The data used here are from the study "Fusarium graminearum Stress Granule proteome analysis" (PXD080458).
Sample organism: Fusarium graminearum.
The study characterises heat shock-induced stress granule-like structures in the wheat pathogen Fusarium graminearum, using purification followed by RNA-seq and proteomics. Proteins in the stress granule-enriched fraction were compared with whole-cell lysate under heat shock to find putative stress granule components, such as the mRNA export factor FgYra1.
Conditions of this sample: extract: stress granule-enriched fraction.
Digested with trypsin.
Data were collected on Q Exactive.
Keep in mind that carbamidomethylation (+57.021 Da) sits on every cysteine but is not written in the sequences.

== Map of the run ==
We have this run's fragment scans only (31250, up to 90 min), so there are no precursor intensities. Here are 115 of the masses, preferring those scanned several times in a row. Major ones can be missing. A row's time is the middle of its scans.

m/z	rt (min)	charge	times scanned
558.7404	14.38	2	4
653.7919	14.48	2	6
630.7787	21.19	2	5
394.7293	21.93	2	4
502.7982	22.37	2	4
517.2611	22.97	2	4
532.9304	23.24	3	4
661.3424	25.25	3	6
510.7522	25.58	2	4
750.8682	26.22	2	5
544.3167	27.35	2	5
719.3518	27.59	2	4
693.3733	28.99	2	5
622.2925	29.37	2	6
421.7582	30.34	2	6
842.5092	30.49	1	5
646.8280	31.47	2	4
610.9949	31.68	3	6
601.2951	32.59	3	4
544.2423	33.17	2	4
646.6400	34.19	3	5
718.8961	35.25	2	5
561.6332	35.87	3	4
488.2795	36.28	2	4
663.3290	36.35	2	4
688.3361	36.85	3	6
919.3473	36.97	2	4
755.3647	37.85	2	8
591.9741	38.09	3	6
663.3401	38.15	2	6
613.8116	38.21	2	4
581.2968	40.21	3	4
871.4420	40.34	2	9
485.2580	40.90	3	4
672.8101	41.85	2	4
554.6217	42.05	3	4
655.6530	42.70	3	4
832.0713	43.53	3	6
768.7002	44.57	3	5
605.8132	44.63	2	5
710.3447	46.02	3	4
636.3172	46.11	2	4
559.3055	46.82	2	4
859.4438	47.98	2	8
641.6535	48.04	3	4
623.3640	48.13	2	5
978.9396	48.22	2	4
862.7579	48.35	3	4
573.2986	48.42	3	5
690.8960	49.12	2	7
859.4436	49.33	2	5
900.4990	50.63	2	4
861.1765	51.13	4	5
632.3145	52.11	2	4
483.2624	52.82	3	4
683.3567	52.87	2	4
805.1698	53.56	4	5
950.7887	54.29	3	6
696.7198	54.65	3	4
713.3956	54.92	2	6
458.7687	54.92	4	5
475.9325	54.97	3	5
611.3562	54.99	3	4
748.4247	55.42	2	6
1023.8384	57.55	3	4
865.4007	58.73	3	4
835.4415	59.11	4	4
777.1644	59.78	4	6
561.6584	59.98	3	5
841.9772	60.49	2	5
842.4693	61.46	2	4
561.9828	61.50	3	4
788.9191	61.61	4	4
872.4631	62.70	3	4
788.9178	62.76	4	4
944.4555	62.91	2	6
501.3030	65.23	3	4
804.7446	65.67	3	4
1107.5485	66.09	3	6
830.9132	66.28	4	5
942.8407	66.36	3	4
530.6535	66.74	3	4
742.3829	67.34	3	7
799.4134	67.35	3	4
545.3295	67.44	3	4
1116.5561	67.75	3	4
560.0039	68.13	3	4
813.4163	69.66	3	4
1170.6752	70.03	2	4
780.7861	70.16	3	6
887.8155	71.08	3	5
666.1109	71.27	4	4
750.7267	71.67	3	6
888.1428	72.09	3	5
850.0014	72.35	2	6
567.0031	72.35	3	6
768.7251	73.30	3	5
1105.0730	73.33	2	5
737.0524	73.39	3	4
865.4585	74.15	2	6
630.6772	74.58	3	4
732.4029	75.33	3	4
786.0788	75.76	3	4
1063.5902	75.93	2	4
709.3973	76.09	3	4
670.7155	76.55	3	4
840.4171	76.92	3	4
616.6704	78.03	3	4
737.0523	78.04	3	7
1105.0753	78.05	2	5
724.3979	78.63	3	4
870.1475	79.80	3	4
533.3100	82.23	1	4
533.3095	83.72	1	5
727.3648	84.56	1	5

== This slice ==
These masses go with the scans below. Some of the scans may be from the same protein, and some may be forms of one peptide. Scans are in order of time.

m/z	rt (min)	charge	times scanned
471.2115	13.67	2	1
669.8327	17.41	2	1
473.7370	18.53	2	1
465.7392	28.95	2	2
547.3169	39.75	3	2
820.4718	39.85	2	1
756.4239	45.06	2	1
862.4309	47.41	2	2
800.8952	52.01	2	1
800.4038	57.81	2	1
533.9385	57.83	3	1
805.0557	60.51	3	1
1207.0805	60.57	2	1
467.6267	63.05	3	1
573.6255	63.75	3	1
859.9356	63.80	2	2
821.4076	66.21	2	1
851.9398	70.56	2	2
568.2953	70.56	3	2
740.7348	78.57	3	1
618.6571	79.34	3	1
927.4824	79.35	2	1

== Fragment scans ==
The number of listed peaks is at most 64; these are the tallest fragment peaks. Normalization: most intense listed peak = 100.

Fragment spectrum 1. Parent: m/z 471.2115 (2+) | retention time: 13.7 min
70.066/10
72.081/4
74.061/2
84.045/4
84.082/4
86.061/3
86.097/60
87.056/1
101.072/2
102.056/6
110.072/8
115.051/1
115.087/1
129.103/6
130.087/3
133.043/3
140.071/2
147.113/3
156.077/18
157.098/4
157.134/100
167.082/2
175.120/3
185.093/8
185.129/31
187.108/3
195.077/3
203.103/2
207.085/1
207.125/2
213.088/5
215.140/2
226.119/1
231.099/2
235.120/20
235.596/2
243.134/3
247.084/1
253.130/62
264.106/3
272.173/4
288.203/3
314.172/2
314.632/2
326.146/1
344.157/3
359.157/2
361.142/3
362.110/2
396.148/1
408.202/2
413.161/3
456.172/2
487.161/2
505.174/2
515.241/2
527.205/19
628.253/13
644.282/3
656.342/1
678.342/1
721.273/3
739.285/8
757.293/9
Fragment matches: 156.077 -> y1, 253.130 -> y2, 413.161 -> y3, 235.596 -> y4++, 527.205 -> y5, 264.106 -> y5++, 628.253 -> y6, 314.632 -> y6++, 757.293 -> y7, 185.129 -> b2, 314.172 -> b3, 235.120 -> y2-H2O, 739.285 -> y7-H2O, 157.134 -> a2, 87.056 -> int GG-CO, 115.051 -> int GG, 203.103 -> int ET-CO, 213.088 -> int ET-H2O, 215.140 -> int IE-CO, 231.099 -> int ET, 243.134 -> int IE, 70.066 -> imm. P, 74.061 -> imm. T, 84.045 -> imm. E-H2O, 86.097 -> imm. L/I, 102.056 -> imm. E, 110.072 -> imm. H, 133.043 -> imm. C(cam)
Possible peptides:
1) AIETGGCPH | almost certain, 99%
Source protein: CobW/HypB/UreG nucleotide-binding domain-containing protein (FUG_LOCUS72893, A0A2H3GDX8, Gibberella zeae)

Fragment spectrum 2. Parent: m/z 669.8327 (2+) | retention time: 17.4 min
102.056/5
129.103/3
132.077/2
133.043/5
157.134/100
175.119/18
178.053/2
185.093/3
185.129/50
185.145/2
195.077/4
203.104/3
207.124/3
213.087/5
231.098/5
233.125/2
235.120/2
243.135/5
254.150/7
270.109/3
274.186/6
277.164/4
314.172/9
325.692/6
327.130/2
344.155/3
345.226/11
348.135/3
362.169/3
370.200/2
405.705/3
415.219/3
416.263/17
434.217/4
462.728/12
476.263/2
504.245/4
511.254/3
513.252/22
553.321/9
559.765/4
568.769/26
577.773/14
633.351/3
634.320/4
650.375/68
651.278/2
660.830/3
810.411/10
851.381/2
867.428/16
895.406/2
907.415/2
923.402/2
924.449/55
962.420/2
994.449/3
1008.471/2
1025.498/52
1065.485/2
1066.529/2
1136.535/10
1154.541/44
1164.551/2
Relative to scan 1, this peptide measures about 397.24 Da heavier. Recurring here: that scan's b2 and b3. Shifted by that mass, divided by the ion's charge: scan 1's y1 to 553.321 (y5 here), y2 to 650.375 (y6 here), y3 to 810.411 (y7 here), y4++ to 434.217 (y8++ here), y5 to 924.449 (y9 here).
Fragment matches: 175.119 -> y1, 274.186 -> y2, 345.226 -> y3, 416.263 -> y4, 553.321 -> y5, 650.375 -> y6, 325.692 -> y6++, 810.411 -> y7, 405.705 -> y7++, 867.428 -> y8, 434.217 -> y8++, 924.449 -> y9, 462.728 -> y9++, 1025.498 -> y10, 513.252 -> y10++, 1154.541 -> y11, 577.773 -> y11++, 634.320 -> y12++, 185.129 -> b2, 314.172 -> b3, 415.219 -> b4, 923.402 -> b9, 994.449 -> b10, 1065.485 -> b11, 1164.551 -> b12, 633.351 -> y6-NH3, 907.415 -> y9-NH3, 1008.471 -> y10-NH3, 504.245 -> y10-H2O++, 1136.535 -> y11-H2O, 568.769 -> y11-H2O++, 511.254 -> b6-H2O, 157.134 -> a2, 895.406 -> a9, 660.830 -> prec-H2O++, 203.104 -> int ET-CO, 207.124 -> int PH-CO, 213.087 -> int ET-H2O, 231.098 -> int ET, 235.120 -> int PH, 243.135 -> int IE, 476.263 -> int PHAAV, 102.056 -> imm. E, 133.043 -> imm. C(cam)
Possible peptides:
1) AIETGGCPHAAVR | almost certain, 99%
Source protein: CobW/HypB/UreG nucleotide-binding domain-containing protein (FUG_LOCUS72893, A0A2H3GDX8, Gibberella zeae)

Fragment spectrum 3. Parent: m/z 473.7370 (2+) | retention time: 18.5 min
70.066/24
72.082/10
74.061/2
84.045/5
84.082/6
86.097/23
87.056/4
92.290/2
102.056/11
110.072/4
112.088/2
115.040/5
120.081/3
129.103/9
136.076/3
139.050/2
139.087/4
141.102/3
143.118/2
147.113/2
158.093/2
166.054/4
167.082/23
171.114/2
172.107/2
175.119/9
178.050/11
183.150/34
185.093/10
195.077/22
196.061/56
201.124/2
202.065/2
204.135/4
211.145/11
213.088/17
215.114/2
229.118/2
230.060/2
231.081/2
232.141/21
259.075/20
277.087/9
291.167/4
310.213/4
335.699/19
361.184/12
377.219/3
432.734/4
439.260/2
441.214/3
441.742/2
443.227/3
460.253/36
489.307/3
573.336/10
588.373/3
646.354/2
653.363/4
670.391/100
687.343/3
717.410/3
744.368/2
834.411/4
Fragment matches: 175.119 -> y1, 232.141 -> y2, 361.184 -> y3, 460.253 -> y4, 573.336 -> y5, 670.391 -> y6, 335.699 -> y6++, 277.087 -> b2, 158.093 -> y1-NH3, 215.114 -> y2-NH3, 443.227 -> y4-NH3, 653.363 -> y6-NH3, 213.088 -> b2-CH4SO, 259.075 -> b2-H2O, 102.056 -> a1, 441.742 -> prec-CH4SO++, 183.150 -> int PI-CO, 201.124 -> int VE-CO, 211.145 -> int PI, 229.118 -> int VE, 310.213 -> int PIV, 439.260 -> int PIVE, 70.066 -> imm. P, 72.082 -> imm. V, 84.045 -> imm. E-H2O, 86.097 -> imm. L/I, 112.088 -> imm. R-NH3
Possible peptides:
1) EM(+15.99)PIVEGR | almost certain, 99%
Source protein: CobW/HypB/UreG nucleotide-binding domain-containing protein (FUG_LOCUS72893, A0A2H3GDX8, Gibberella zeae)

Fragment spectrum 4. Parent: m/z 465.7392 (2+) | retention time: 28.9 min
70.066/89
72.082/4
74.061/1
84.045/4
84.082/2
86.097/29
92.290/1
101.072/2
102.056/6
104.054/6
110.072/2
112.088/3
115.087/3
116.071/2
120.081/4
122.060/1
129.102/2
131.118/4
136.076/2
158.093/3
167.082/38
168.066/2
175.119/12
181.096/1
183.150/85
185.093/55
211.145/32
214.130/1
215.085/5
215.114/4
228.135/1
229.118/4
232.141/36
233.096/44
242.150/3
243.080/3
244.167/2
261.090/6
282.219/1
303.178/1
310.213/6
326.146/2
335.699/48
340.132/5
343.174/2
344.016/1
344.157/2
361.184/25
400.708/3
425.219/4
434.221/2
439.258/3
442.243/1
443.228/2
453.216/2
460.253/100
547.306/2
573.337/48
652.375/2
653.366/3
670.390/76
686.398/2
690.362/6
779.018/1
Relative to scan 3, this peptide measures about 16.00 Da lighter. Shared peaks include scan 3's y1, y2, y3, y4, y5, y6 and y6++. Moved by the same mass: scan 3's b2 to 261.090.
Fragment matches: 175.119 -> y1, 232.141 -> y2, 361.184 -> y3, 460.253 -> y4, 573.337 -> y5, 670.390 -> y6, 335.699 -> y6++, 261.090 -> b2, 158.093 -> y1-NH3, 214.130 -> y2-H2O, 215.114 -> y2-NH3, 343.174 -> y3-H2O, 344.157 -> y3-NH3, 442.243 -> y4-H2O, 443.228 -> y4-NH3, 652.375 -> y6-H2O, 653.366 -> y6-NH3, 243.080 -> b2-H2O, 340.132 -> b3-H2O, 453.216 -> b4-H2O, 102.056 -> a1, 233.096 -> a2, 183.150 -> int PI-CO, 211.145 -> int PI, 229.118 -> int VE, 310.213 -> int PIV, 439.258 -> int PIVE, 70.066 -> imm. P, 72.082 -> imm. V, 84.045 -> imm. E-H2O, 86.097 -> imm. L/I, 104.054 -> imm. M, 112.088 -> imm. R-NH3
Possible peptides:
1) EMPIVEGR | almost certain, 99%
Source protein: CobW/HypB/UreG nucleotide-binding domain-containing protein (FUG_LOCUS72893, A0A2H3GDX8, Gibberella zeae)

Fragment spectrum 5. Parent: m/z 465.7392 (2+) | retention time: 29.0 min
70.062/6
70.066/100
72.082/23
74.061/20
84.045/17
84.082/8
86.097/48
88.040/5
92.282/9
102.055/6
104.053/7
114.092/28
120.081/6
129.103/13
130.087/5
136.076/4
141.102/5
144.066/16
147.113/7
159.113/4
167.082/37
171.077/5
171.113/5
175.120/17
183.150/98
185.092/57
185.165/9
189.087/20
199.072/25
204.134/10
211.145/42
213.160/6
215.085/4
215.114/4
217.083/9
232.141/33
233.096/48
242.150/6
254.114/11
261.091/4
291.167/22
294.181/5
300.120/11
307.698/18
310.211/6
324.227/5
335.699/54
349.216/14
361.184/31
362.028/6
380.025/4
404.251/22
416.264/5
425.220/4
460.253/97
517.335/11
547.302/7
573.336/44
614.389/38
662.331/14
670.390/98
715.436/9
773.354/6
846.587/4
The same precursor as scan 4 and at about the same time. Recurring here: scan 4's b2, y1, y2, y3, y4, y5, y6 and y6++.
Fragment matches: 175.120 -> y1, 232.141 -> y2, 361.184 -> y3, 460.253 -> y4, 573.336 -> y5, 670.390 -> y6, 335.699 -> y6++, 261.091 -> b2, 215.114 -> y2-NH3, 102.055 -> a1, 233.096 -> a2, 183.150 -> int PI-CO, 185.165 -> int IV-CO, 211.145 -> int PI, 213.160 -> int IV, 310.211 -> int PIV, 70.066 -> imm. P, 72.082 -> imm. V, 84.045 -> imm. E-H2O, 86.097 -> imm. L/I, 104.053 -> imm. M
Possible peptides:
1) EMPIVEGR | almost certain, 99%
Source protein: CobW/HypB/UreG nucleotide-binding domain-containing protein (FUG_LOCUS72893, A0A2H3GDX8, Gibberella zeae)
Likely interfering peptide: DTTPLLSGK, charge 2, m/z 466.26; its peaks: 147.113 -> y1, 204.134 -> y2, 217.083 -> b2, 291.167 -> y3, 404.251 -> y4, 517.335 -> y5, 614.389 -> y6, 715.436 -> y7

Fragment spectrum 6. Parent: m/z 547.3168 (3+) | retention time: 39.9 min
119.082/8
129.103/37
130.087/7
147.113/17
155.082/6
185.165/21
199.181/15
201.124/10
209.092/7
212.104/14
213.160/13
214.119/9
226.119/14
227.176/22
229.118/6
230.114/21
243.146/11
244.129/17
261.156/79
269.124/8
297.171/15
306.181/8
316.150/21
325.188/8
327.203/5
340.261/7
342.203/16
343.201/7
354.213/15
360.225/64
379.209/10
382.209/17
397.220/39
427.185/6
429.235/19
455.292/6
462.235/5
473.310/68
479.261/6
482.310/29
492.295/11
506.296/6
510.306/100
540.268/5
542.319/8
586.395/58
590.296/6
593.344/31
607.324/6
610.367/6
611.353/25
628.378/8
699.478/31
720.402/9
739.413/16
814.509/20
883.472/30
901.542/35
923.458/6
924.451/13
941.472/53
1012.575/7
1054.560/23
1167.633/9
Fragment matches: 147.113 -> y1, 261.156 -> y2, 360.225 -> y3, 473.310 -> y4, 586.395 -> y5, 699.478 -> y6, 814.509 -> y7, 901.542 -> y8, 243.146 -> b3, 397.220 -> b5, 510.306 -> b6, 611.353 -> b7, 306.181 -> b7++, 739.413 -> b8, 941.472 -> b10, 1054.560 -> b11, 1167.633 -> b12, 129.103 -> y1-H2O, 130.087 -> y1-NH3, 244.129 -> y2-NH3, 343.201 -> y3-NH3, 1012.575 -> y9-NH3, 506.296 -> y9-H2O++, 226.119 -> b3-NH3, 379.209 -> b5-H2O, 492.295 -> b6-H2O, 593.344 -> b7-H2O, 923.458 -> b10-H2O, 924.451 -> b10-NH3, 462.235 -> b10-H2O++, 482.310 -> a6, 155.082 -> int GP, 199.181 -> int LL-CO, 201.124 -> int DL-CO, 212.104 -> int GGP, 214.119 -> int VN, 227.176 -> int LL, 229.118 -> int DL, 230.114 -> int TQ, 269.124 -> int GGPG, 316.150 -> int SDL, 325.188 -> int GPGI, 327.203 -> int IVN, 340.261 -> int LLI, 342.203 -> int DLL, 429.235 -> int SDLL
Possible peptides:
1) KGGPGITQSDLLIVNK | almost certain, 99%
Source protein: CobW/HypB/UreG nucleotide-binding domain-containing protein (FUG_LOCUS72893, A0A2H3GDX8, Gibberella zeae)
Likely interfering peptide: LVYLQQGFK, charge 2, m/z 548.31; its peaks: 213.160 -> b2, 479.261 -> y4, 607.324 -> y5, 720.402 -> y6, 883.472 -> y7

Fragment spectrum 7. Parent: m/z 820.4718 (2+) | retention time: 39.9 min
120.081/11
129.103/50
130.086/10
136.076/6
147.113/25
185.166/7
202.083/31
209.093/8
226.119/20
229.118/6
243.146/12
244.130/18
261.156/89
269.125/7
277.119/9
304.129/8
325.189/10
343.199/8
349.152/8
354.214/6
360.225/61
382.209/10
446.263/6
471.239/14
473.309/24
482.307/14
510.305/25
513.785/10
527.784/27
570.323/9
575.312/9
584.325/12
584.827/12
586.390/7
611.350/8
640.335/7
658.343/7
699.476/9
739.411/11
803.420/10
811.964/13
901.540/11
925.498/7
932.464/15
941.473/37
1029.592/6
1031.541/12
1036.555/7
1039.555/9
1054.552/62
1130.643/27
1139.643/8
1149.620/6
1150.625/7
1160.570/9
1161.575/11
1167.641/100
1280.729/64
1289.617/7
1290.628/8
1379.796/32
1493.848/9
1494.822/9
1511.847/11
The same neutral mass as scan 6, in a different charge state and at about the same time. Recurring here: scan 6's b12, y1, y2, y3, y4, y5, y6 and y8.
Fragment matches: 147.113 -> y1, 261.156 -> y2, 360.225 -> y3, 473.309 -> y4, 586.390 -> y5, 699.476 -> y6, 901.540 -> y8, 1029.592 -> y9, 1130.643 -> y10, 1511.847 -> y15, 243.146 -> b3, 510.305 -> b6, 611.350 -> b7, 739.411 -> b8, 941.473 -> b10, 471.239 -> b10++, 1054.552 -> b11, 527.784 -> b11++, 1167.641 -> b12, 584.325 -> b12++, 1280.729 -> b13, 1379.796 -> b14, 1493.848 -> b15, 129.103 -> y1-H2O, 130.086 -> y1-NH3, 244.130 -> y2-NH3, 343.199 -> y3-NH3, 1494.822 -> y15-NH3, 226.119 -> b3-NH3, 1036.555 -> b11-H2O, 1149.620 -> b12-H2O, 1150.625 -> b12-NH3, 575.312 -> b12-H2O++, 482.307 -> a6, 1139.643 -> a12, 811.964 -> prec-NH3++, 229.118 -> int DL, 269.125 -> int GGPG, 325.189 -> int GPGI, 584.827 -> b12++ M+1
Possible peptides:
1) KGGPGITQSDLLIVNK | almost certain, 99%
Source protein: CobW/HypB/UreG nucleotide-binding domain-containing protein (FUG_LOCUS72893, A0A2H3GDX8, Gibberella zeae)
Likely interfering peptide: SNFEEVELDEEAVK, charge 2, m/z 819.38; its peaks: 202.083 -> b2, 349.152 -> b3, 446.263 -> y4, 803.420 -> y7, 932.464 -> y8, 1160.570 -> y10, 1289.617 -> y11

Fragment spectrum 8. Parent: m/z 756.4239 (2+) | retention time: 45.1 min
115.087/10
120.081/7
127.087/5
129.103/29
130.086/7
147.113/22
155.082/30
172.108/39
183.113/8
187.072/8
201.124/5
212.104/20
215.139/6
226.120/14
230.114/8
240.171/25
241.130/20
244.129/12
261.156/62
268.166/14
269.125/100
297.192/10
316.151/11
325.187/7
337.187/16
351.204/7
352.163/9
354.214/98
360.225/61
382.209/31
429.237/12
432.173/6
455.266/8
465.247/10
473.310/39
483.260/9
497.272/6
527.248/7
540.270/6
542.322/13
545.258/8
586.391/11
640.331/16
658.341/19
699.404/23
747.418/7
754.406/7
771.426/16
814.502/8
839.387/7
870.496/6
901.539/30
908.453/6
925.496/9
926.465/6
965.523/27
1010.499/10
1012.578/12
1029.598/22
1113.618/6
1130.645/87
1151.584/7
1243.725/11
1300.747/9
Relative to scan 6, this peptide measures about 128.10 Da lighter. Recurring here: that scan's y1, y2, y3, y4, y5, y7 and y8. Shifted by that mass: scan 6's b5 to 269.125 (b4 here), b6 to 382.209 (b5 here), b7 to 483.260 (b6 here), b11 to 926.465 (b10 here).
Fragment matches: 147.113 -> y1, 261.156 -> y2, 360.225 -> y3, 473.310 -> y4, 586.391 -> y5, 814.502 -> y7, 901.539 -> y8, 1029.598 -> y9, 1130.645 -> y10, 1243.725 -> y11, 1300.747 -> y12, 699.404 -> y13++, 212.104 -> b3, 269.125 -> b4, 382.209 -> b5, 483.260 -> b6, 926.465 -> b10, 129.103 -> y1-H2O, 130.086 -> y1-NH3, 244.129 -> y2-NH3, 1012.578 -> y9-NH3, 1113.618 -> y10-NH3, 465.247 -> b6-H2O, 908.453 -> b10-H2O, 241.130 -> a4, 354.214 -> a5, 455.266 -> a6, 747.418 -> prec-H2O++, 127.087 -> int GP-CO, 155.082 -> int GP, 215.139 -> int IT, 230.114 -> int TQ, 268.166 -> int PGI, 316.151 -> int SDL, 325.187 -> int GPGI, 429.237 -> int SDLL, 432.173 -> int TQSD, 497.272 -> int PGITQ
Possible peptides:
1) GGPGITQSDLLIVNK | almost certain, 99%
Source protein: CobW/HypB/UreG nucleotide-binding domain-containing protein (FUG_LOCUS72893, A0A2H3GDX8, Gibberella zeae)

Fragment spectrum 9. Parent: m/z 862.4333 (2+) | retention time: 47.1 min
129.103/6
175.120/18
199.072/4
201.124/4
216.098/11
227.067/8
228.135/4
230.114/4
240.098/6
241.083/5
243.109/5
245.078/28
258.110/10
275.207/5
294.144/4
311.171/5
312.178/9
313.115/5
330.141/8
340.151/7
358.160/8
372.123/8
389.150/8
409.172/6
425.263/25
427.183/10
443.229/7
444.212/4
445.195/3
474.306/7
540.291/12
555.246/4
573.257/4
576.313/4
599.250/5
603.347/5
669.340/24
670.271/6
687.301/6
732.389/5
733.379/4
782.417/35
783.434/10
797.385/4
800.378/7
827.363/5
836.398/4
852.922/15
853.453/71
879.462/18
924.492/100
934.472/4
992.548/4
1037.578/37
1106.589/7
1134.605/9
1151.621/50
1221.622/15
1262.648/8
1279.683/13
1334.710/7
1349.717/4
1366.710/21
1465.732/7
Fragment matches: 175.120 -> y1, 312.178 -> y2, 425.263 -> y3, 540.291 -> y4, 669.340 -> y5, 782.417 -> y6, 853.453 -> y7, 924.492 -> y8, 1037.578 -> y9, 1151.621 -> y10, 576.313 -> y10++, 1279.683 -> y11, 1366.710 -> y12, 245.078 -> b2, 358.160 -> b3, 445.195 -> b4, 573.257 -> b5, 687.301 -> b6, 800.378 -> b7, 1134.605 -> y10-NH3, 1262.648 -> y11-NH3, 227.067 -> b2-H2O, 340.151 -> b3-H2O, 427.183 -> b4-H2O, 555.246 -> b5-H2O, 670.271 -> b6-NH3, 201.124 -> int IS, 216.098 -> int SQ, 228.135 -> int NL, 243.109 -> int QN, 330.141 -> int SQN, 443.229 -> int ISQN, 444.212 -> int DISQ
Possible peptides:
1) EDISQNLAALEDLHR | almost certain, 99%
Source protein: CobW/HypB/UreG nucleotide-binding domain-containing protein (FUG_LOCUS72893, A0A2H3GDX8, Gibberella zeae)

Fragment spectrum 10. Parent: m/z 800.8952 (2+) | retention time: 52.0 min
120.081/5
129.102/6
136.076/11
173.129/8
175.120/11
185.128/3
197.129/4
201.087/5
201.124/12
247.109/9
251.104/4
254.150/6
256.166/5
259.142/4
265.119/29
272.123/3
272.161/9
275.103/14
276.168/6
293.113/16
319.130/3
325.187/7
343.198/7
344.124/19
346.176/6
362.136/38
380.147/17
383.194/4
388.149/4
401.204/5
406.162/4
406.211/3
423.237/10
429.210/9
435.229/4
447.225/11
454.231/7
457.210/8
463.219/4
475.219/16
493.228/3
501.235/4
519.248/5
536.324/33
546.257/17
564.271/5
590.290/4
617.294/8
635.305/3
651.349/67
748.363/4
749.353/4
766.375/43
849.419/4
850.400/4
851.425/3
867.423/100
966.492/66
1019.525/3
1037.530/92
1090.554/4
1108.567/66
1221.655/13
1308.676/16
Fragment matches: 175.120 -> y1, 276.168 -> y2, 423.237 -> y3, 536.324 -> y4, 651.349 -> y5, 766.375 -> y6, 867.423 -> y7, 966.492 -> y8, 1037.530 -> y9, 1108.567 -> y10, 1221.655 -> y11, 1308.676 -> y12, 293.113 -> b2, 380.147 -> b3, 493.228 -> b4, 564.271 -> b5, 635.305 -> b6, 259.142 -> y2-NH3, 406.211 -> y3-NH3, 748.363 -> y6-H2O, 749.353 -> y6-NH3, 849.419 -> y7-H2O, 850.400 -> y7-NH3, 1019.525 -> y9-H2O, 1090.554 -> y10-H2O, 275.103 -> b2-H2O, 362.136 -> b3-H2O, 475.219 -> b4-H2O, 546.257 -> b5-H2O, 617.294 -> b6-H2O, 265.119 -> a2, 173.129 -> int SL-CO, 185.128 -> int LA, 201.124 -> int SL, 251.104 -> int YS, 254.150 -> int SLA-H2O, 256.166 -> int LAA, 272.161 -> int SLA, 343.198 -> int SLAA, 120.081 -> imm. F, 136.076 -> imm. Y
Possible peptides:
1) EYSLAAVTN(+0.98)DIFTR | almost certain, 99%
Source protein: CobW/HypB/UreG nucleotide-binding domain-containing protein (FUG_LOCUS72893, A0A2H3GDX8, Gibberella zeae)

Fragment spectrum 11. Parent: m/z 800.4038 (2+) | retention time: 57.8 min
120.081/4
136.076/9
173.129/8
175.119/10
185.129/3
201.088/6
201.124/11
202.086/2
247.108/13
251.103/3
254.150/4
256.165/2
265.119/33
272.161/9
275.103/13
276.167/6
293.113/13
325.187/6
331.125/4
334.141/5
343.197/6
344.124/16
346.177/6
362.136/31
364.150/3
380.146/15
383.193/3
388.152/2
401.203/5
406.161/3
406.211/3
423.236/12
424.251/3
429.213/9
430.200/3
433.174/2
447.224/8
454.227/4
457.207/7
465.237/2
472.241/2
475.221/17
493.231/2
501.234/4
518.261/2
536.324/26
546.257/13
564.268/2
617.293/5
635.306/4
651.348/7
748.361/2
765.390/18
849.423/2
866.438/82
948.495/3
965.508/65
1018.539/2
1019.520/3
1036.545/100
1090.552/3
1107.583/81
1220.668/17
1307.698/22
Against scan 10, the neutral mass is about 0.98 Da lighter. The peaks in common include that scan's b4, b5, b6, y1, y2, y3, y4 and y5. Moved by the same mass: that scan's y6 to 765.390, y7 to 866.438, y8 to 965.508, y9 to 1036.545, y10 to 1107.583.
Fragment matches: 175.119 -> y1, 276.167 -> y2, 423.236 -> y3, 536.324 -> y4, 651.348 -> y5, 765.390 -> y6, 866.438 -> y7, 965.508 -> y8, 1036.545 -> y9, 1107.583 -> y10, 1220.668 -> y11, 1307.698 -> y12, 293.113 -> b2, 380.146 -> b3, 493.231 -> b4, 564.268 -> b5, 635.306 -> b6, 406.211 -> y3-NH3, 748.361 -> y6-NH3, 1018.539 -> y9-H2O, 1019.520 -> y9-NH3, 1090.552 -> y10-NH3, 275.103 -> b2-H2O, 362.136 -> b3-H2O, 475.221 -> b4-H2O, 546.257 -> b5-H2O, 617.293 -> b6-H2O, 265.119 -> a2, 465.237 -> a4, 173.129 -> int SL-CO, 185.129 -> int LA, 201.124 -> int SL, 251.103 -> int YS, 254.150 -> int SLA-H2O, 256.165 -> int LAA, 272.161 -> int SLA, 331.125 -> int TND, 343.197 -> int SLAA, 120.081 -> imm. F, 136.076 -> imm. Y
Possible peptides:
1) EYSLAAVTNDIFTR | almost certain, 99%
Source protein: CobW/HypB/UreG nucleotide-binding domain-containing protein (FUG_LOCUS72893, A0A2H3GDX8, Gibberella zeae)

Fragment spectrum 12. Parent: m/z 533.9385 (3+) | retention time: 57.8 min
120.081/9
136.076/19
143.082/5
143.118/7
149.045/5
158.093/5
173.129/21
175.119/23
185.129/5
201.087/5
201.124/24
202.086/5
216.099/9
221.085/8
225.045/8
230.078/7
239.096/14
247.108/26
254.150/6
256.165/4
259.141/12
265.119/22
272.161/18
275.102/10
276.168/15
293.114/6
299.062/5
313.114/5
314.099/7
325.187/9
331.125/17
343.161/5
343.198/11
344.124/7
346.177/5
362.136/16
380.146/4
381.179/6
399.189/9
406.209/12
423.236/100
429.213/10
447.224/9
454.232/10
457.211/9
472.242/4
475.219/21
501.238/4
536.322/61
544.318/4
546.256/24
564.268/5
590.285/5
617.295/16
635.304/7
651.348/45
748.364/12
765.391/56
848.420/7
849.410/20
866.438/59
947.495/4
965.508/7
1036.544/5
Same neutral mass as scan 11, in a different charge state and at about the same time. The peaks in common include scan 11's y2, y3, y4, y5, y6, y7, y8 and y9.
Fragment matches: 175.119 -> y1, 276.168 -> y2, 423.236 -> y3, 536.322 -> y4, 651.348 -> y5, 765.391 -> y6, 866.438 -> y7, 965.508 -> y8, 1036.544 -> y9, 293.114 -> b2, 380.146 -> b3, 564.268 -> b5, 635.304 -> b6, 158.093 -> y1-NH3, 259.141 -> y2-NH3, 406.209 -> y3-NH3, 748.364 -> y6-NH3, 849.410 -> y7-NH3, 947.495 -> y8-H2O, 275.102 -> b2-H2O, 362.136 -> b3-H2O, 475.219 -> b4-H2O, 546.256 -> b5-H2O, 617.295 -> b6-H2O, 265.119 -> a2, 143.082 -> int AA, 173.129 -> int SL-CO, 185.129 -> int LA, 201.124 -> int SL, 216.099 -> int TN, 230.078 -> int ND, 254.150 -> int SLA-H2O, 256.165 -> int LAA, 272.161 -> int SLA, 313.114 -> int TND-H2O, 331.125 -> int TND, 343.161 -> int NDI, 343.198 -> int SLAA, 120.081 -> imm. F, 136.076 -> imm. Y
Possible peptides:
1) EYSLAAVTNDIFTR | almost certain, 99%
Source protein: CobW/HypB/UreG nucleotide-binding domain-containing protein (FUG_LOCUS72893, A0A2H3GDX8, Gibberella zeae)

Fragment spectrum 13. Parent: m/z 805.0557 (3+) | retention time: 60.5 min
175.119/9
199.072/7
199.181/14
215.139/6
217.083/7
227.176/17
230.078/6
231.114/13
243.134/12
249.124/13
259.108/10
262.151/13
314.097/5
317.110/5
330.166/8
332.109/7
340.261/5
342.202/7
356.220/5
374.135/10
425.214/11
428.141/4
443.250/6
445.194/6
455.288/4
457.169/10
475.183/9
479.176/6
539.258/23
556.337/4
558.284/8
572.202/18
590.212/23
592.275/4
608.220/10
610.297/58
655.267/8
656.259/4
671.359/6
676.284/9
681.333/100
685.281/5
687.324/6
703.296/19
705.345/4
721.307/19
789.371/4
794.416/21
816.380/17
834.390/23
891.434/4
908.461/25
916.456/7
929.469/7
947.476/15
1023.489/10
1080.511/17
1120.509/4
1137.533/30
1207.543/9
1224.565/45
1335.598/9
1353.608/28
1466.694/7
Fragment matches: 175.119 -> y1, 262.151 -> y2, 425.214 -> y3, 539.258 -> y4, 610.297 -> y5, 681.333 -> y6, 794.416 -> y7, 908.461 -> y8, 1023.489 -> y9, 1080.511 -> y10, 1137.533 -> y11, 1224.565 -> y12, 1353.608 -> y13, 1466.694 -> y14, 608.220 -> b5, 721.307 -> b6, 834.390 -> b7, 947.476 -> b8, 891.434 -> y8-NH3, 1120.509 -> y11-NH3, 1207.543 -> y12-NH3, 1335.598 -> y13-H2O, 259.108 -> b2-H2O, 374.135 -> b3-H2O, 475.183 -> b4-H2O, 590.212 -> b5-H2O, 703.296 -> b6-H2O, 816.380 -> b7-H2O, 929.469 -> b8-H2O, 249.124 -> a2, 199.072 -> int DT-H2O, 199.181 -> int IL-CO, 215.139 -> int IE-CO, 217.083 -> int DT, 227.176 -> int IL, 230.078 -> int DN, 243.134 -> int IE, 314.097 -> int DTD-H2O, 317.110 -> int SGGD, 330.166 -> int TDI, 332.109 -> int DTD, 340.261 -> int ILL, 342.202 -> int DIL, 356.220 -> int LIE, 443.250 -> int TDIL, 445.194 -> int DTDI, 455.288 -> int DILL, 479.176 -> int FDTD
Possible peptides:
1) EFDTDILLIESGGDNLAANYSR | almost certain, 99%
Source protein: CobW/HypB/UreG nucleotide-binding domain-containing protein (FUG_LOCUS72893, A0A2H3GDX8, Gibberella zeae)

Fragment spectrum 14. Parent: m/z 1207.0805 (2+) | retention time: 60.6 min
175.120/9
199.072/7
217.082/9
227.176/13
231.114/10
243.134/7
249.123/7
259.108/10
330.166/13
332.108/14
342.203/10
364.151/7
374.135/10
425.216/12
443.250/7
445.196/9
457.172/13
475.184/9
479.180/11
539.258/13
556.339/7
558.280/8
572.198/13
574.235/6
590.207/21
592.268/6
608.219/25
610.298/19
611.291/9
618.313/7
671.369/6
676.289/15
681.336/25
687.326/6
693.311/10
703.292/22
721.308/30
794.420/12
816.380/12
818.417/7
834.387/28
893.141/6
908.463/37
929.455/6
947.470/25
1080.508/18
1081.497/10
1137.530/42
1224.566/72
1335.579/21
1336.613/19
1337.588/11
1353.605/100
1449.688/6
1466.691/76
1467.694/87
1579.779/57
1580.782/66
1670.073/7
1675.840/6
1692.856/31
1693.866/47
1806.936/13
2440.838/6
The same neutral mass as scan 13, in a different charge state and at about the same time. Recurring here: that scan's y6, y7, y8, y10, y11, y12, y13 and y14.
Fragment matches: 175.120 -> y1, 425.216 -> y3, 539.258 -> y4, 610.298 -> y5, 681.336 -> y6, 794.420 -> y7, 908.463 -> y8, 1080.508 -> y10, 1137.530 -> y11, 1224.566 -> y12, 1353.605 -> y13, 1466.691 -> y14, 1579.779 -> y15, 1692.856 -> y16, 608.219 -> b5, 721.308 -> b6, 834.387 -> b7, 947.470 -> b8, 1335.579 -> y13-H2O, 1675.840 -> y16-NH3, 259.108 -> b2-H2O, 374.135 -> b3-H2O, 475.184 -> b4-H2O, 590.207 -> b5-H2O, 703.292 -> b6-H2O, 816.380 -> b7-H2O, 929.455 -> b8-H2O, 249.123 -> a2, 364.151 -> a3, 693.311 -> a6, 199.072 -> int DT-H2O, 217.082 -> int DT, 227.176 -> int IL, 243.134 -> int IE, 330.166 -> int TDI, 332.108 -> int DTD, 342.203 -> int DIL, 443.250 -> int TDIL, 445.196 -> int DTDI, 479.180 -> int FDTD, 1467.694 -> y14 M+1, 1580.782 -> y15 M+1, 1693.866 -> y16 M+1
Possible peptides:
1) EFDTDILLIESGGDNLAANYSR | almost certain, 99%
Source protein: CobW/HypB/UreG nucleotide-binding domain-containing protein (FUG_LOCUS72893, A0A2H3GDX8, Gibberella zeae)

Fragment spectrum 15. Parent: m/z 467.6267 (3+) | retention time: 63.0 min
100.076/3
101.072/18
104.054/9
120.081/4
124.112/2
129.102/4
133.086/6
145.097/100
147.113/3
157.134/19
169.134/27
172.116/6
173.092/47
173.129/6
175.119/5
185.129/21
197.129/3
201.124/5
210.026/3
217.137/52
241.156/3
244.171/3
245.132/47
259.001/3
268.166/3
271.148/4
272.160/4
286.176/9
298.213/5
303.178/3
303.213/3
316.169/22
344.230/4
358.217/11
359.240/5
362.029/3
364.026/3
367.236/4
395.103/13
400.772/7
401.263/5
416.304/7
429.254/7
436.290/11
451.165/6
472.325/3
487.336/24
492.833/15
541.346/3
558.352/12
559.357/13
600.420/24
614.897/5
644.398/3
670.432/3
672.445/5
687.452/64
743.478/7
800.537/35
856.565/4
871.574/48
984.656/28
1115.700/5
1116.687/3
Fragment matches: 147.113 -> y1, 303.213 -> y2, 487.336 -> y4, 244.171 -> y4++, 600.420 -> y5, 687.452 -> y6, 344.230 -> y6++, 800.537 -> y7, 400.772 -> y7++, 871.574 -> y8, 436.290 -> y8++, 984.656 -> y9, 492.833 -> y9++, 1115.700 -> y10, 558.352 -> y10++, 614.897 -> y11++, 173.092 -> b2, 286.176 -> b3, 129.102 -> y1-H2O, 670.432 -> y6-NH3, 268.166 -> b3-H2O, 145.097 -> a2, 157.134 -> int AL-CO, 173.129 -> int LS-CO, 185.129 -> int AL, 201.124 -> int LS, 217.137 -> int LM-CO, 245.132 -> int LM, 272.160 -> int ALS, 298.213 -> int LAL, 316.169 -> int ALM, 358.217 -> int LML, 429.254 -> int ALML, 104.054 -> imm. M
Possible peptides:
1) TALMLALSLALRK | almost certain, 99%
Source protein: CobW/HypB/UreG nucleotide-binding domain-containing protein (FUG_LOCUS72893, A0A2H3GDX8, Gibberella zeae)

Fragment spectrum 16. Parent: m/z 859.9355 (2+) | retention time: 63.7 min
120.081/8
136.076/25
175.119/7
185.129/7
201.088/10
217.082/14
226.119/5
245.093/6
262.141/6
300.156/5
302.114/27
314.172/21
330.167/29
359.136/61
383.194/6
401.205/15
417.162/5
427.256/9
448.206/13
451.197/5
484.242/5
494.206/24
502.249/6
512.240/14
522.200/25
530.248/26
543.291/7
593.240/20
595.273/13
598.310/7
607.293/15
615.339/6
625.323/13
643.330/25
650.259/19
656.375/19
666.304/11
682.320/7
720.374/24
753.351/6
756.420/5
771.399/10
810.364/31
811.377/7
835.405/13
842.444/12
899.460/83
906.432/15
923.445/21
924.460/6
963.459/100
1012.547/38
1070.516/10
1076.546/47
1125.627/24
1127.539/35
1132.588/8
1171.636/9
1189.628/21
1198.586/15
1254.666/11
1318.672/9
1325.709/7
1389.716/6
Fragment matches: 175.119 -> y1, 451.197 -> y3, 607.293 -> y5, 720.374 -> y6, 835.405 -> y7, 906.432 -> y8, 963.459 -> y9, 1076.546 -> y10, 1189.628 -> y11, 1318.672 -> y12, 1389.716 -> y13, 217.082 -> b2, 330.167 -> b3, 401.205 -> b4, 530.248 -> b5, 643.330 -> b6, 756.420 -> b7, 543.291 -> y5-CH4SO, 656.375 -> y6-CH4SO, 771.399 -> y7-CH4SO, 842.444 -> y8-CH4SO, 899.460 -> y9-CH4SO, 1012.547 -> y10-CH4SO, 1125.627 -> y11-CH4SO, 1171.636 -> y11-H2O, 1254.666 -> y12-CH4SO, 1325.709 -> y13-CH4SO, 383.194 -> b4-H2O, 512.240 -> b5-H2O, 625.323 -> b6-H2O, 502.249 -> a5, 615.339 -> a6, 300.156 -> int DLA, 314.172 -> int LAE, 427.256 -> int LAEL
Possible peptides:
1) TDLAELIGADLGVM(+15.99)ER | almost certain, 99%
Source protein: CobW/HypB/UreG nucleotide-binding domain-containing protein (FUG_LOCUS72893, A0A2H3GDX8, Gibberella zeae)

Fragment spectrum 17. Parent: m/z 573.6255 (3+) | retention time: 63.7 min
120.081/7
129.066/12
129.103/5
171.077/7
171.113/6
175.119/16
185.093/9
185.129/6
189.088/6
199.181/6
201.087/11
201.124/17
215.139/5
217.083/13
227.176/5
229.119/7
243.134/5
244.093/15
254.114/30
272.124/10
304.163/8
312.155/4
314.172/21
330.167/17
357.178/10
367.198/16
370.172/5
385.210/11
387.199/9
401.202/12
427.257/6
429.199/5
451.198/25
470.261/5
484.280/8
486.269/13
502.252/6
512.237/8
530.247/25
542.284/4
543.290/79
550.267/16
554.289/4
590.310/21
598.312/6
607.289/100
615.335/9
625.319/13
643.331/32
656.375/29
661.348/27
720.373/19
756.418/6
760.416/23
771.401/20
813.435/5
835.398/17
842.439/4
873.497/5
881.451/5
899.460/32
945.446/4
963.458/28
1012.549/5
The same neutral mass as scan 16, at another charge and at about the same time. Recurring here: scan 16's b6, b7, y1, y3, y5, y6, y7 and y9.
Fragment matches: 175.119 -> y1, 304.163 -> y2, 451.198 -> y3, 550.267 -> y4, 607.289 -> y5, 720.373 -> y6, 835.398 -> y7, 963.458 -> y9, 217.083 -> b2, 330.167 -> b3, 401.202 -> b4, 530.247 -> b5, 643.331 -> b6, 756.418 -> b7, 813.435 -> b8, 387.199 -> y3-CH4SO, 486.269 -> y4-CH4SO, 543.290 -> y5-CH4SO, 656.375 -> y6-CH4SO, 771.401 -> y7-CH4SO, 842.439 -> y8-CH4SO, 899.460 -> y9-CH4SO, 945.446 -> y9-H2O, 1012.549 -> y10-CH4SO, 312.155 -> b3-H2O, 512.237 -> b5-H2O, 625.319 -> b6-H2O, 189.088 -> a2, 502.252 -> a5, 615.335 -> a6, 129.066 -> int GA, 171.113 -> int IG, 185.129 -> int LA, 199.181 -> int LI-CO, 201.087 -> int AE, 201.124 -> int DL-CO, 215.139 -> int EL-CO, 227.176 -> int LI, 229.119 -> int DL, 243.134 -> int EL, 244.093 -> int GAD, 314.172 -> int LAE, 357.178 -> int IGAD, 385.210 -> int DLGV, 427.257 -> int LAEL, 429.199 -> int DLAE
Possible peptides:
1) TDLAELIGADLGVM(+15.99)ER | almost certain, 99%
Source protein: CobW/HypB/UreG nucleotide-binding domain-containing protein (FUG_LOCUS72893, A0A2H3GDX8, Gibberella zeae)

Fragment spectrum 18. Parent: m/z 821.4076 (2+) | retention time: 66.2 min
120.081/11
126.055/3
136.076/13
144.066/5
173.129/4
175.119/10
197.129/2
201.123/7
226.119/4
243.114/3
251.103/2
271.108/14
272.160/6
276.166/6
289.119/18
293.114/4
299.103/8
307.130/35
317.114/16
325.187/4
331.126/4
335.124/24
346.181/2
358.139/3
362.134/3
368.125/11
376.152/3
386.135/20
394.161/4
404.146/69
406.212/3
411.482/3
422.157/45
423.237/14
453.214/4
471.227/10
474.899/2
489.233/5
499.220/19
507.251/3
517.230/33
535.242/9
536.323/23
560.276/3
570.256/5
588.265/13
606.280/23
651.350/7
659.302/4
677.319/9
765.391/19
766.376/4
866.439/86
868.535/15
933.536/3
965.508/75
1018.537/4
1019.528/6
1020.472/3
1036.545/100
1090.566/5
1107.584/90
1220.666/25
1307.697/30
Compared with scan 12, the neutral mass is about 42.01 Da heavier. Recurring here: that scan's y2, y3, y4, y5, y6, y7, y8 and y9. Shifted by that mass: scan 12's b2 to 335.124, b3 to 422.157, b5 to 606.280, b6 to 677.319.
Fragment matches: 175.119 -> y1, 276.166 -> y2, 423.237 -> y3, 536.323 -> y4, 651.350 -> y5, 765.391 -> y6, 866.439 -> y7, 965.508 -> y8, 1036.545 -> y9, 1107.584 -> y10, 1220.666 -> y11, 1307.697 -> y12, 335.124 -> b2, 422.157 -> b3, 535.242 -> b4, 606.280 -> b5, 677.319 -> b6, 406.212 -> y3-NH3, 1018.537 -> y9-H2O, 1019.528 -> y9-NH3, 317.114 -> b2-H2O, 404.146 -> b3-H2O, 517.230 -> b4-H2O, 588.265 -> b5-H2O, 659.302 -> b6-H2O, 144.066 -> a1, 307.130 -> a2, 394.161 -> a3, 173.129 -> int SL-CO, 201.123 -> int SL, 251.103 -> int YS, 272.160 -> int SLA, 331.126 -> int TND, 120.081 -> imm. F, 136.076 -> imm. Y
Possible peptides:
1) (+42.01)-EYSLAAVTNDIFTR | more likely than not, 80%
Source protein: CobW/HypB/UreG nucleotide-binding domain-containing protein (FUG_LOCUS72893, A0A2H3GDX8, Gibberella zeae), if the peptide is right

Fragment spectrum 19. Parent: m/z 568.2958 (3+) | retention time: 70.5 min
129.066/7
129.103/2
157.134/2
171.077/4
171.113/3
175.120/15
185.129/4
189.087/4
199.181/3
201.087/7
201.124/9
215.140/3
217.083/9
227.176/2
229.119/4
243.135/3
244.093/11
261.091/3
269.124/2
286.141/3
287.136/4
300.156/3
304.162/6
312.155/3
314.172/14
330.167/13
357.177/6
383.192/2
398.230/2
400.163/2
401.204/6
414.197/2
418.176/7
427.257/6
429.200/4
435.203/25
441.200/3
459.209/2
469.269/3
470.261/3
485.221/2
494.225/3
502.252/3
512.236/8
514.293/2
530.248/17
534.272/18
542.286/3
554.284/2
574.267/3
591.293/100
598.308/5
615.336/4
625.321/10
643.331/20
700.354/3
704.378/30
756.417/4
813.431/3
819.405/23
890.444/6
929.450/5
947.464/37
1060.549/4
Against scan 17, the neutral mass is about 15.99 Da lighter. Recurring here: scan 17's b3, b4, b5, b6, b7, b8, y1 and y2. Moved by the same mass: scan 17's y3 to 435.203, y4 to 534.272, y5 to 591.293, y6 to 704.378, y7 to 819.405.
Fragment matches: 175.120 -> y1, 304.162 -> y2, 435.203 -> y3, 534.272 -> y4, 591.293 -> y5, 704.378 -> y6, 819.405 -> y7, 890.444 -> y8, 947.464 -> y9, 1060.549 -> y10, 217.083 -> b2, 330.167 -> b3, 401.204 -> b4, 530.248 -> b5, 643.331 -> b6, 756.417 -> b7, 813.431 -> b8, 287.136 -> y2-NH3, 418.176 -> y3-NH3, 574.267 -> y5-NH3, 929.450 -> y9-H2O, 312.155 -> b3-H2O, 383.192 -> b4-H2O, 512.236 -> b5-H2O, 625.321 -> b6-H2O, 189.087 -> a2, 502.252 -> a5, 615.336 -> a6, 129.066 -> int GA, 157.134 -> int LA-CO, 171.113 -> int IG, 185.129 -> int LA, 199.181 -> int LI-CO, 201.087 -> int AE, 201.124 -> int DL-CO, 215.140 -> int EL-CO, 227.176 -> int LI, 229.119 -> int DL, 243.135 -> int EL, 244.093 -> int GAD, 261.091 -> int ME, 286.141 -> int DLG, 300.156 -> int DLA, 314.172 -> int LAE, 357.177 -> int IGAD, 427.257 -> int LAEL, 429.200 -> int DLAE
Possible peptides:
1) TDLAELIGADLGVMER | almost certain, 99%
Source protein: CobW/HypB/UreG nucleotide-binding domain-containing protein (FUG_LOCUS72893, A0A2H3GDX8, Gibberella zeae)

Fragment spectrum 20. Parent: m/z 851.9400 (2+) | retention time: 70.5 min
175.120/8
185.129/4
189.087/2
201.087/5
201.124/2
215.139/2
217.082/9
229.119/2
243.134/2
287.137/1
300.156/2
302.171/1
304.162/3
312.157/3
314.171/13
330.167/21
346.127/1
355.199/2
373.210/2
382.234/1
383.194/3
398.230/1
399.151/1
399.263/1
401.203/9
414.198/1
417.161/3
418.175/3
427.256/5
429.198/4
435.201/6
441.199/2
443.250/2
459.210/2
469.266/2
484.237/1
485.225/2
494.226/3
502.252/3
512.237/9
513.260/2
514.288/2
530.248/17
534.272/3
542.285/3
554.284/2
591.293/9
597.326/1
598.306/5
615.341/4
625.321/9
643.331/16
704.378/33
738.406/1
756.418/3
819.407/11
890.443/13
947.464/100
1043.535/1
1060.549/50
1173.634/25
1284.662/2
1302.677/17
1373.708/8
The same neutral mass as scan 19, at another charge and at about the same time. Recurring here: scan 19's y3, y4, y5, y6, y7, y8, y9 and y10.
Fragment matches: 175.120 -> y1, 304.162 -> y2, 435.201 -> y3, 534.272 -> y4, 591.293 -> y5, 704.378 -> y6, 819.407 -> y7, 890.443 -> y8, 947.464 -> y9, 1060.549 -> y10, 1173.634 -> y11, 1302.677 -> y12, 1373.708 -> y13, 217.082 -> b2, 330.167 -> b3, 401.203 -> b4, 530.248 -> b5, 643.331 -> b6, 756.418 -> b7, 287.137 -> y2-NH3, 418.175 -> y3-NH3, 1284.662 -> y12-H2O, 312.157 -> b3-H2O, 383.194 -> b4-H2O, 512.237 -> b5-H2O, 625.321 -> b6-H2O, 738.406 -> b7-H2O, 189.087 -> a2, 302.171 -> a3, 373.210 -> a4, 502.252 -> a5, 615.341 -> a6, 185.129 -> int LA, 201.087 -> int AE, 201.124 -> int DL-CO, 215.139 -> int EL-CO, 229.119 -> int DL, 243.134 -> int EL, 300.156 -> int DLA, 314.171 -> int LAE, 427.256 -> int LAEL, 429.198 -> int DLAE
Possible peptides:
1) TDLAELIGADLGVMER | almost certain, 99%
Source protein: CobW/HypB/UreG nucleotide-binding domain-containing protein (FUG_LOCUS72893, A0A2H3GDX8, Gibberella zeae)

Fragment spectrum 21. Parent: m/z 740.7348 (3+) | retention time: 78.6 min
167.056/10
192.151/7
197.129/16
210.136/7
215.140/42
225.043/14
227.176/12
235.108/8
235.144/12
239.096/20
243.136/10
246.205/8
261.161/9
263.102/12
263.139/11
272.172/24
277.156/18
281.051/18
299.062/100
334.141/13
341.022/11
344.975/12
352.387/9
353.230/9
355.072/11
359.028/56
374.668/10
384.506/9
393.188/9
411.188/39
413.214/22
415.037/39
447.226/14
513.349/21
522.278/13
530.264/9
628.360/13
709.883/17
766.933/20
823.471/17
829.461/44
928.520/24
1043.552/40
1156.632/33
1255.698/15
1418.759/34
Fragment matches: 272.172 -> y2, 513.349 -> y4, 829.461 -> y8, 928.520 -> y9, 1043.552 -> y10, 522.278 -> y10++, 1156.632 -> y11, 1255.698 -> y12, 628.360 -> y12++, 1418.759 -> y13, 709.883 -> y13++, 243.136 -> b2, 411.188 -> b4-H2O, 215.140 -> a2, 227.176 -> int II, 235.108 -> int DF-CO, 235.144 -> int YV-CO, 261.161 -> int FI, 263.102 -> int DF, 263.139 -> int YV, 277.156 -> int IY, 334.141 -> int ADF, 447.226 -> int LADF
Possible peptides:
1) ELADFIIYVIDVSGGDKIPR | highly likely, 90%
Source protein: CobW/HypB/UreG nucleotide-binding domain-containing protein (FUG_LOCUS72893, A0A2H3GDX8, Gibberella zeae)

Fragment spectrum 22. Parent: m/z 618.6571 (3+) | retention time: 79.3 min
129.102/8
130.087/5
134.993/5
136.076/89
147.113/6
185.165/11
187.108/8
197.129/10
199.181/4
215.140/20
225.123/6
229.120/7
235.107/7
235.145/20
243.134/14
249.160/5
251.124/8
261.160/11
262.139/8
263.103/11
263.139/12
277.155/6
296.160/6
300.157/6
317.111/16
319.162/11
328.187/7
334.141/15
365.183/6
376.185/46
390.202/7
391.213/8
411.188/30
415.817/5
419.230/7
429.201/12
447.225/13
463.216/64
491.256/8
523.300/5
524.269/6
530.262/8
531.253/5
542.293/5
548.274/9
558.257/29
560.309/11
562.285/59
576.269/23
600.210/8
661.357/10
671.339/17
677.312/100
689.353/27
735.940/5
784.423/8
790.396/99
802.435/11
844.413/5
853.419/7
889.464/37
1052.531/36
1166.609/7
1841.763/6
Relative to scan 21, this peptide measures about 366.23 Da lighter. Shared peaks include scan 21's b2. Moved by the same mass: that scan's y4 to 147.113 (y1 here), y8 to 463.216 (y5 here), y9 to 562.285 (y6 here), y10 to 677.312 (y7 here), y11 to 790.396 (y8 here).
Fragment matches: 147.113 -> y1, 262.139 -> y2, 319.162 -> y3, 376.185 -> y4, 463.216 -> y5, 562.285 -> y6, 677.312 -> y7, 790.396 -> y8, 889.464 -> y9, 1052.531 -> y10, 243.134 -> b2, 429.201 -> b4, 576.269 -> b5, 689.353 -> b6, 802.435 -> b7, 129.102 -> y1-H2O, 130.087 -> y1-NH3, 225.123 -> b2-H2O, 296.160 -> b3-H2O, 411.188 -> b4-H2O, 558.257 -> b5-H2O, 671.339 -> b6-H2O, 784.423 -> b7-H2O, 215.140 -> a2, 548.274 -> a5, 661.357 -> a6, 187.108 -> int VS, 229.120 -> int ID, 235.107 -> int DF-CO, 235.145 -> int YV-CO, 249.160 -> int IY-CO, 261.160 -> int FI, 263.103 -> int DF, 263.139 -> int YV, 277.155 -> int IY, 300.157 -> int LAD, 317.111 -> int SGGD, 328.187 -> int VID, 334.141 -> int ADF, 447.225 -> int LADF, 136.076 -> imm. Y
Possible peptides:
1) ELADFIIYVIDVSGGDK | almost certain, 99%
Source protein: CobW/HypB/UreG nucleotide-binding domain-containing protein (FUG_LOCUS72893, A0A2H3GDX8, Gibberella zeae)

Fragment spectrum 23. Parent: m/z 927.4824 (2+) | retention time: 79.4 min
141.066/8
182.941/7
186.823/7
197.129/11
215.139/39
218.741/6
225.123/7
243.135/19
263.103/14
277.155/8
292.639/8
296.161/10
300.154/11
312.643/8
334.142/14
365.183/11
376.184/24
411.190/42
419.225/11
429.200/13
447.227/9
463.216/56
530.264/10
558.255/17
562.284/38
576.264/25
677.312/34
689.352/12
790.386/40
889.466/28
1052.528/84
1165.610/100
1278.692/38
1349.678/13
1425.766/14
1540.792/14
The same neutral mass as scan 22, in a different charge state and at about the same time. Shared peaks include that scan's b5, b6, y4, y5, y6, y7, y9 and y10.
Fragment matches: 376.184 -> y4, 463.216 -> y5, 562.284 -> y6, 677.312 -> y7, 889.466 -> y9, 1052.528 -> y10, 1165.610 -> y11, 1278.692 -> y12, 1425.766 -> y13, 1540.792 -> y14, 243.135 -> b2, 429.200 -> b4, 576.264 -> b5, 689.352 -> b6, 225.123 -> b2-H2O, 296.161 -> b3-H2O, 411.190 -> b4-H2O, 558.255 -> b5-H2O, 215.139 -> a2, 263.103 -> int DF, 277.155 -> int IY, 300.154 -> int LAD, 334.142 -> int ADF, 447.227 -> int LADF
Possible peptides:
1) ELADFIIYVIDVSGGDK | almost certain, 99%
Source protein: CobW/HypB/UreG nucleotide-binding domain-containing protein (FUG_LOCUS72893, A0A2H3GDX8, Gibberella zeae)

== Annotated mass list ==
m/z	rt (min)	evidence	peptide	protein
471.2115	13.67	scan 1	AIETGGCPH	CobW/HypB/UreG nucleotide-binding domain-containing protein (A0A2H3GDX8)
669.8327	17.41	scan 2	AIETGGCPHAAVR	CobW/HypB/UreG nucleotide-binding domain-containing protein (A0A2H3GDX8)
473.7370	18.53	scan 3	EM(+15.99)PIVEGR	CobW/HypB/UreG nucleotide-binding domain-containing protein (A0A2H3GDX8)
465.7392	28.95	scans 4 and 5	EMPIVEGR	CobW/HypB/UreG nucleotide-binding domain-containing protein (A0A2H3GDX8)
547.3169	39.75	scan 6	KGGPGITQSDLLIVNK	CobW/HypB/UreG nucleotide-binding domain-containing protein (A0A2H3GDX8)
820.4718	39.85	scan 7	KGGPGITQSDLLIVNK	CobW/HypB/UreG nucleotide-binding domain-containing protein (A0A2H3GDX8)
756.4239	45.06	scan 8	GGPGITQSDLLIVNK	CobW/HypB/UreG nucleotide-binding domain-containing protein (A0A2H3GDX8)
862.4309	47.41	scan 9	EDISQNLAALEDLHR	CobW/HypB/UreG nucleotide-binding domain-containing protein (A0A2H3GDX8)
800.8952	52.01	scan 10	EYSLAAVTN(+0.98)DIFTR	CobW/HypB/UreG nucleotide-binding domain-containing protein (A0A2H3GDX8)
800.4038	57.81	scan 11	EYSLAAVTNDIFTR	CobW/HypB/UreG nucleotide-binding domain-containing protein (A0A2H3GDX8)
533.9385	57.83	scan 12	EYSLAAVTNDIFTR	CobW/HypB/UreG nucleotide-binding domain-containing protein (A0A2H3GDX8)
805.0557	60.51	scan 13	EFDTDILLIESGGDNLAANYSR	CobW/HypB/UreG nucleotide-binding domain-containing protein (A0A2H3GDX8)
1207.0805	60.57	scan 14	EFDTDILLIESGGDNLAANYSR	CobW/HypB/UreG nucleotide-binding domain-containing protein (A0A2H3GDX8)
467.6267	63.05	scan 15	TALMLALSLALRK	CobW/HypB/UreG nucleotide-binding domain-containing protein (A0A2H3GDX8)
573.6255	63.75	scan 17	TDLAELIGADLGVM(+15.99)ER	CobW/HypB/UreG nucleotide-binding domain-containing protein (A0A2H3GDX8)
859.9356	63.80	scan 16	TDLAELIGADLGVM(+15.99)ER	CobW/HypB/UreG nucleotide-binding domain-containing protein (A0A2H3GDX8)
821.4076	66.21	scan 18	(+42.01)-EYSLAAVTNDIFTR (uncertain)	CobW/HypB/UreG nucleotide-binding domain-containing protein (A0A2H3GDX8), if the peptide is right
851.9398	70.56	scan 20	TDLAELIGADLGVMER	CobW/HypB/UreG nucleotide-binding domain-containing protein (A0A2H3GDX8)
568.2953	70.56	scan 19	TDLAELIGADLGVMER	CobW/HypB/UreG nucleotide-binding domain-containing protein (A0A2H3GDX8)
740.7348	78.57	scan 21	ELADFIIYVIDVSGGDKIPR	CobW/HypB/UreG nucleotide-binding domain-containing protein (A0A2H3GDX8)
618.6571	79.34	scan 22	ELADFIIYVIDVSGGDK	CobW/HypB/UreG nucleotide-binding domain-containing protein (A0A2H3GDX8)
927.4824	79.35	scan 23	ELADFIIYVIDVSGGDK	CobW/HypB/UreG nucleotide-binding domain-containing protein (A0A2H3GDX8)

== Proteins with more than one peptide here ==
- Scans 1, 2, 3, 4, 5, 6, 7, 8, 9, 10, 11, 12, 13, 14, 15, 16, 17, 19, 20, 21, 22 and 23: 12 peptides of CobW/HypB/UreG nucleotide-binding domain-containing protein (FUG_LOCUS72893, A0A2H3GDX8, Gibberella zeae). These scans cover residues 37-44, 53-79 and 98-199 of its 257 residues. Scan 18 may belong here too.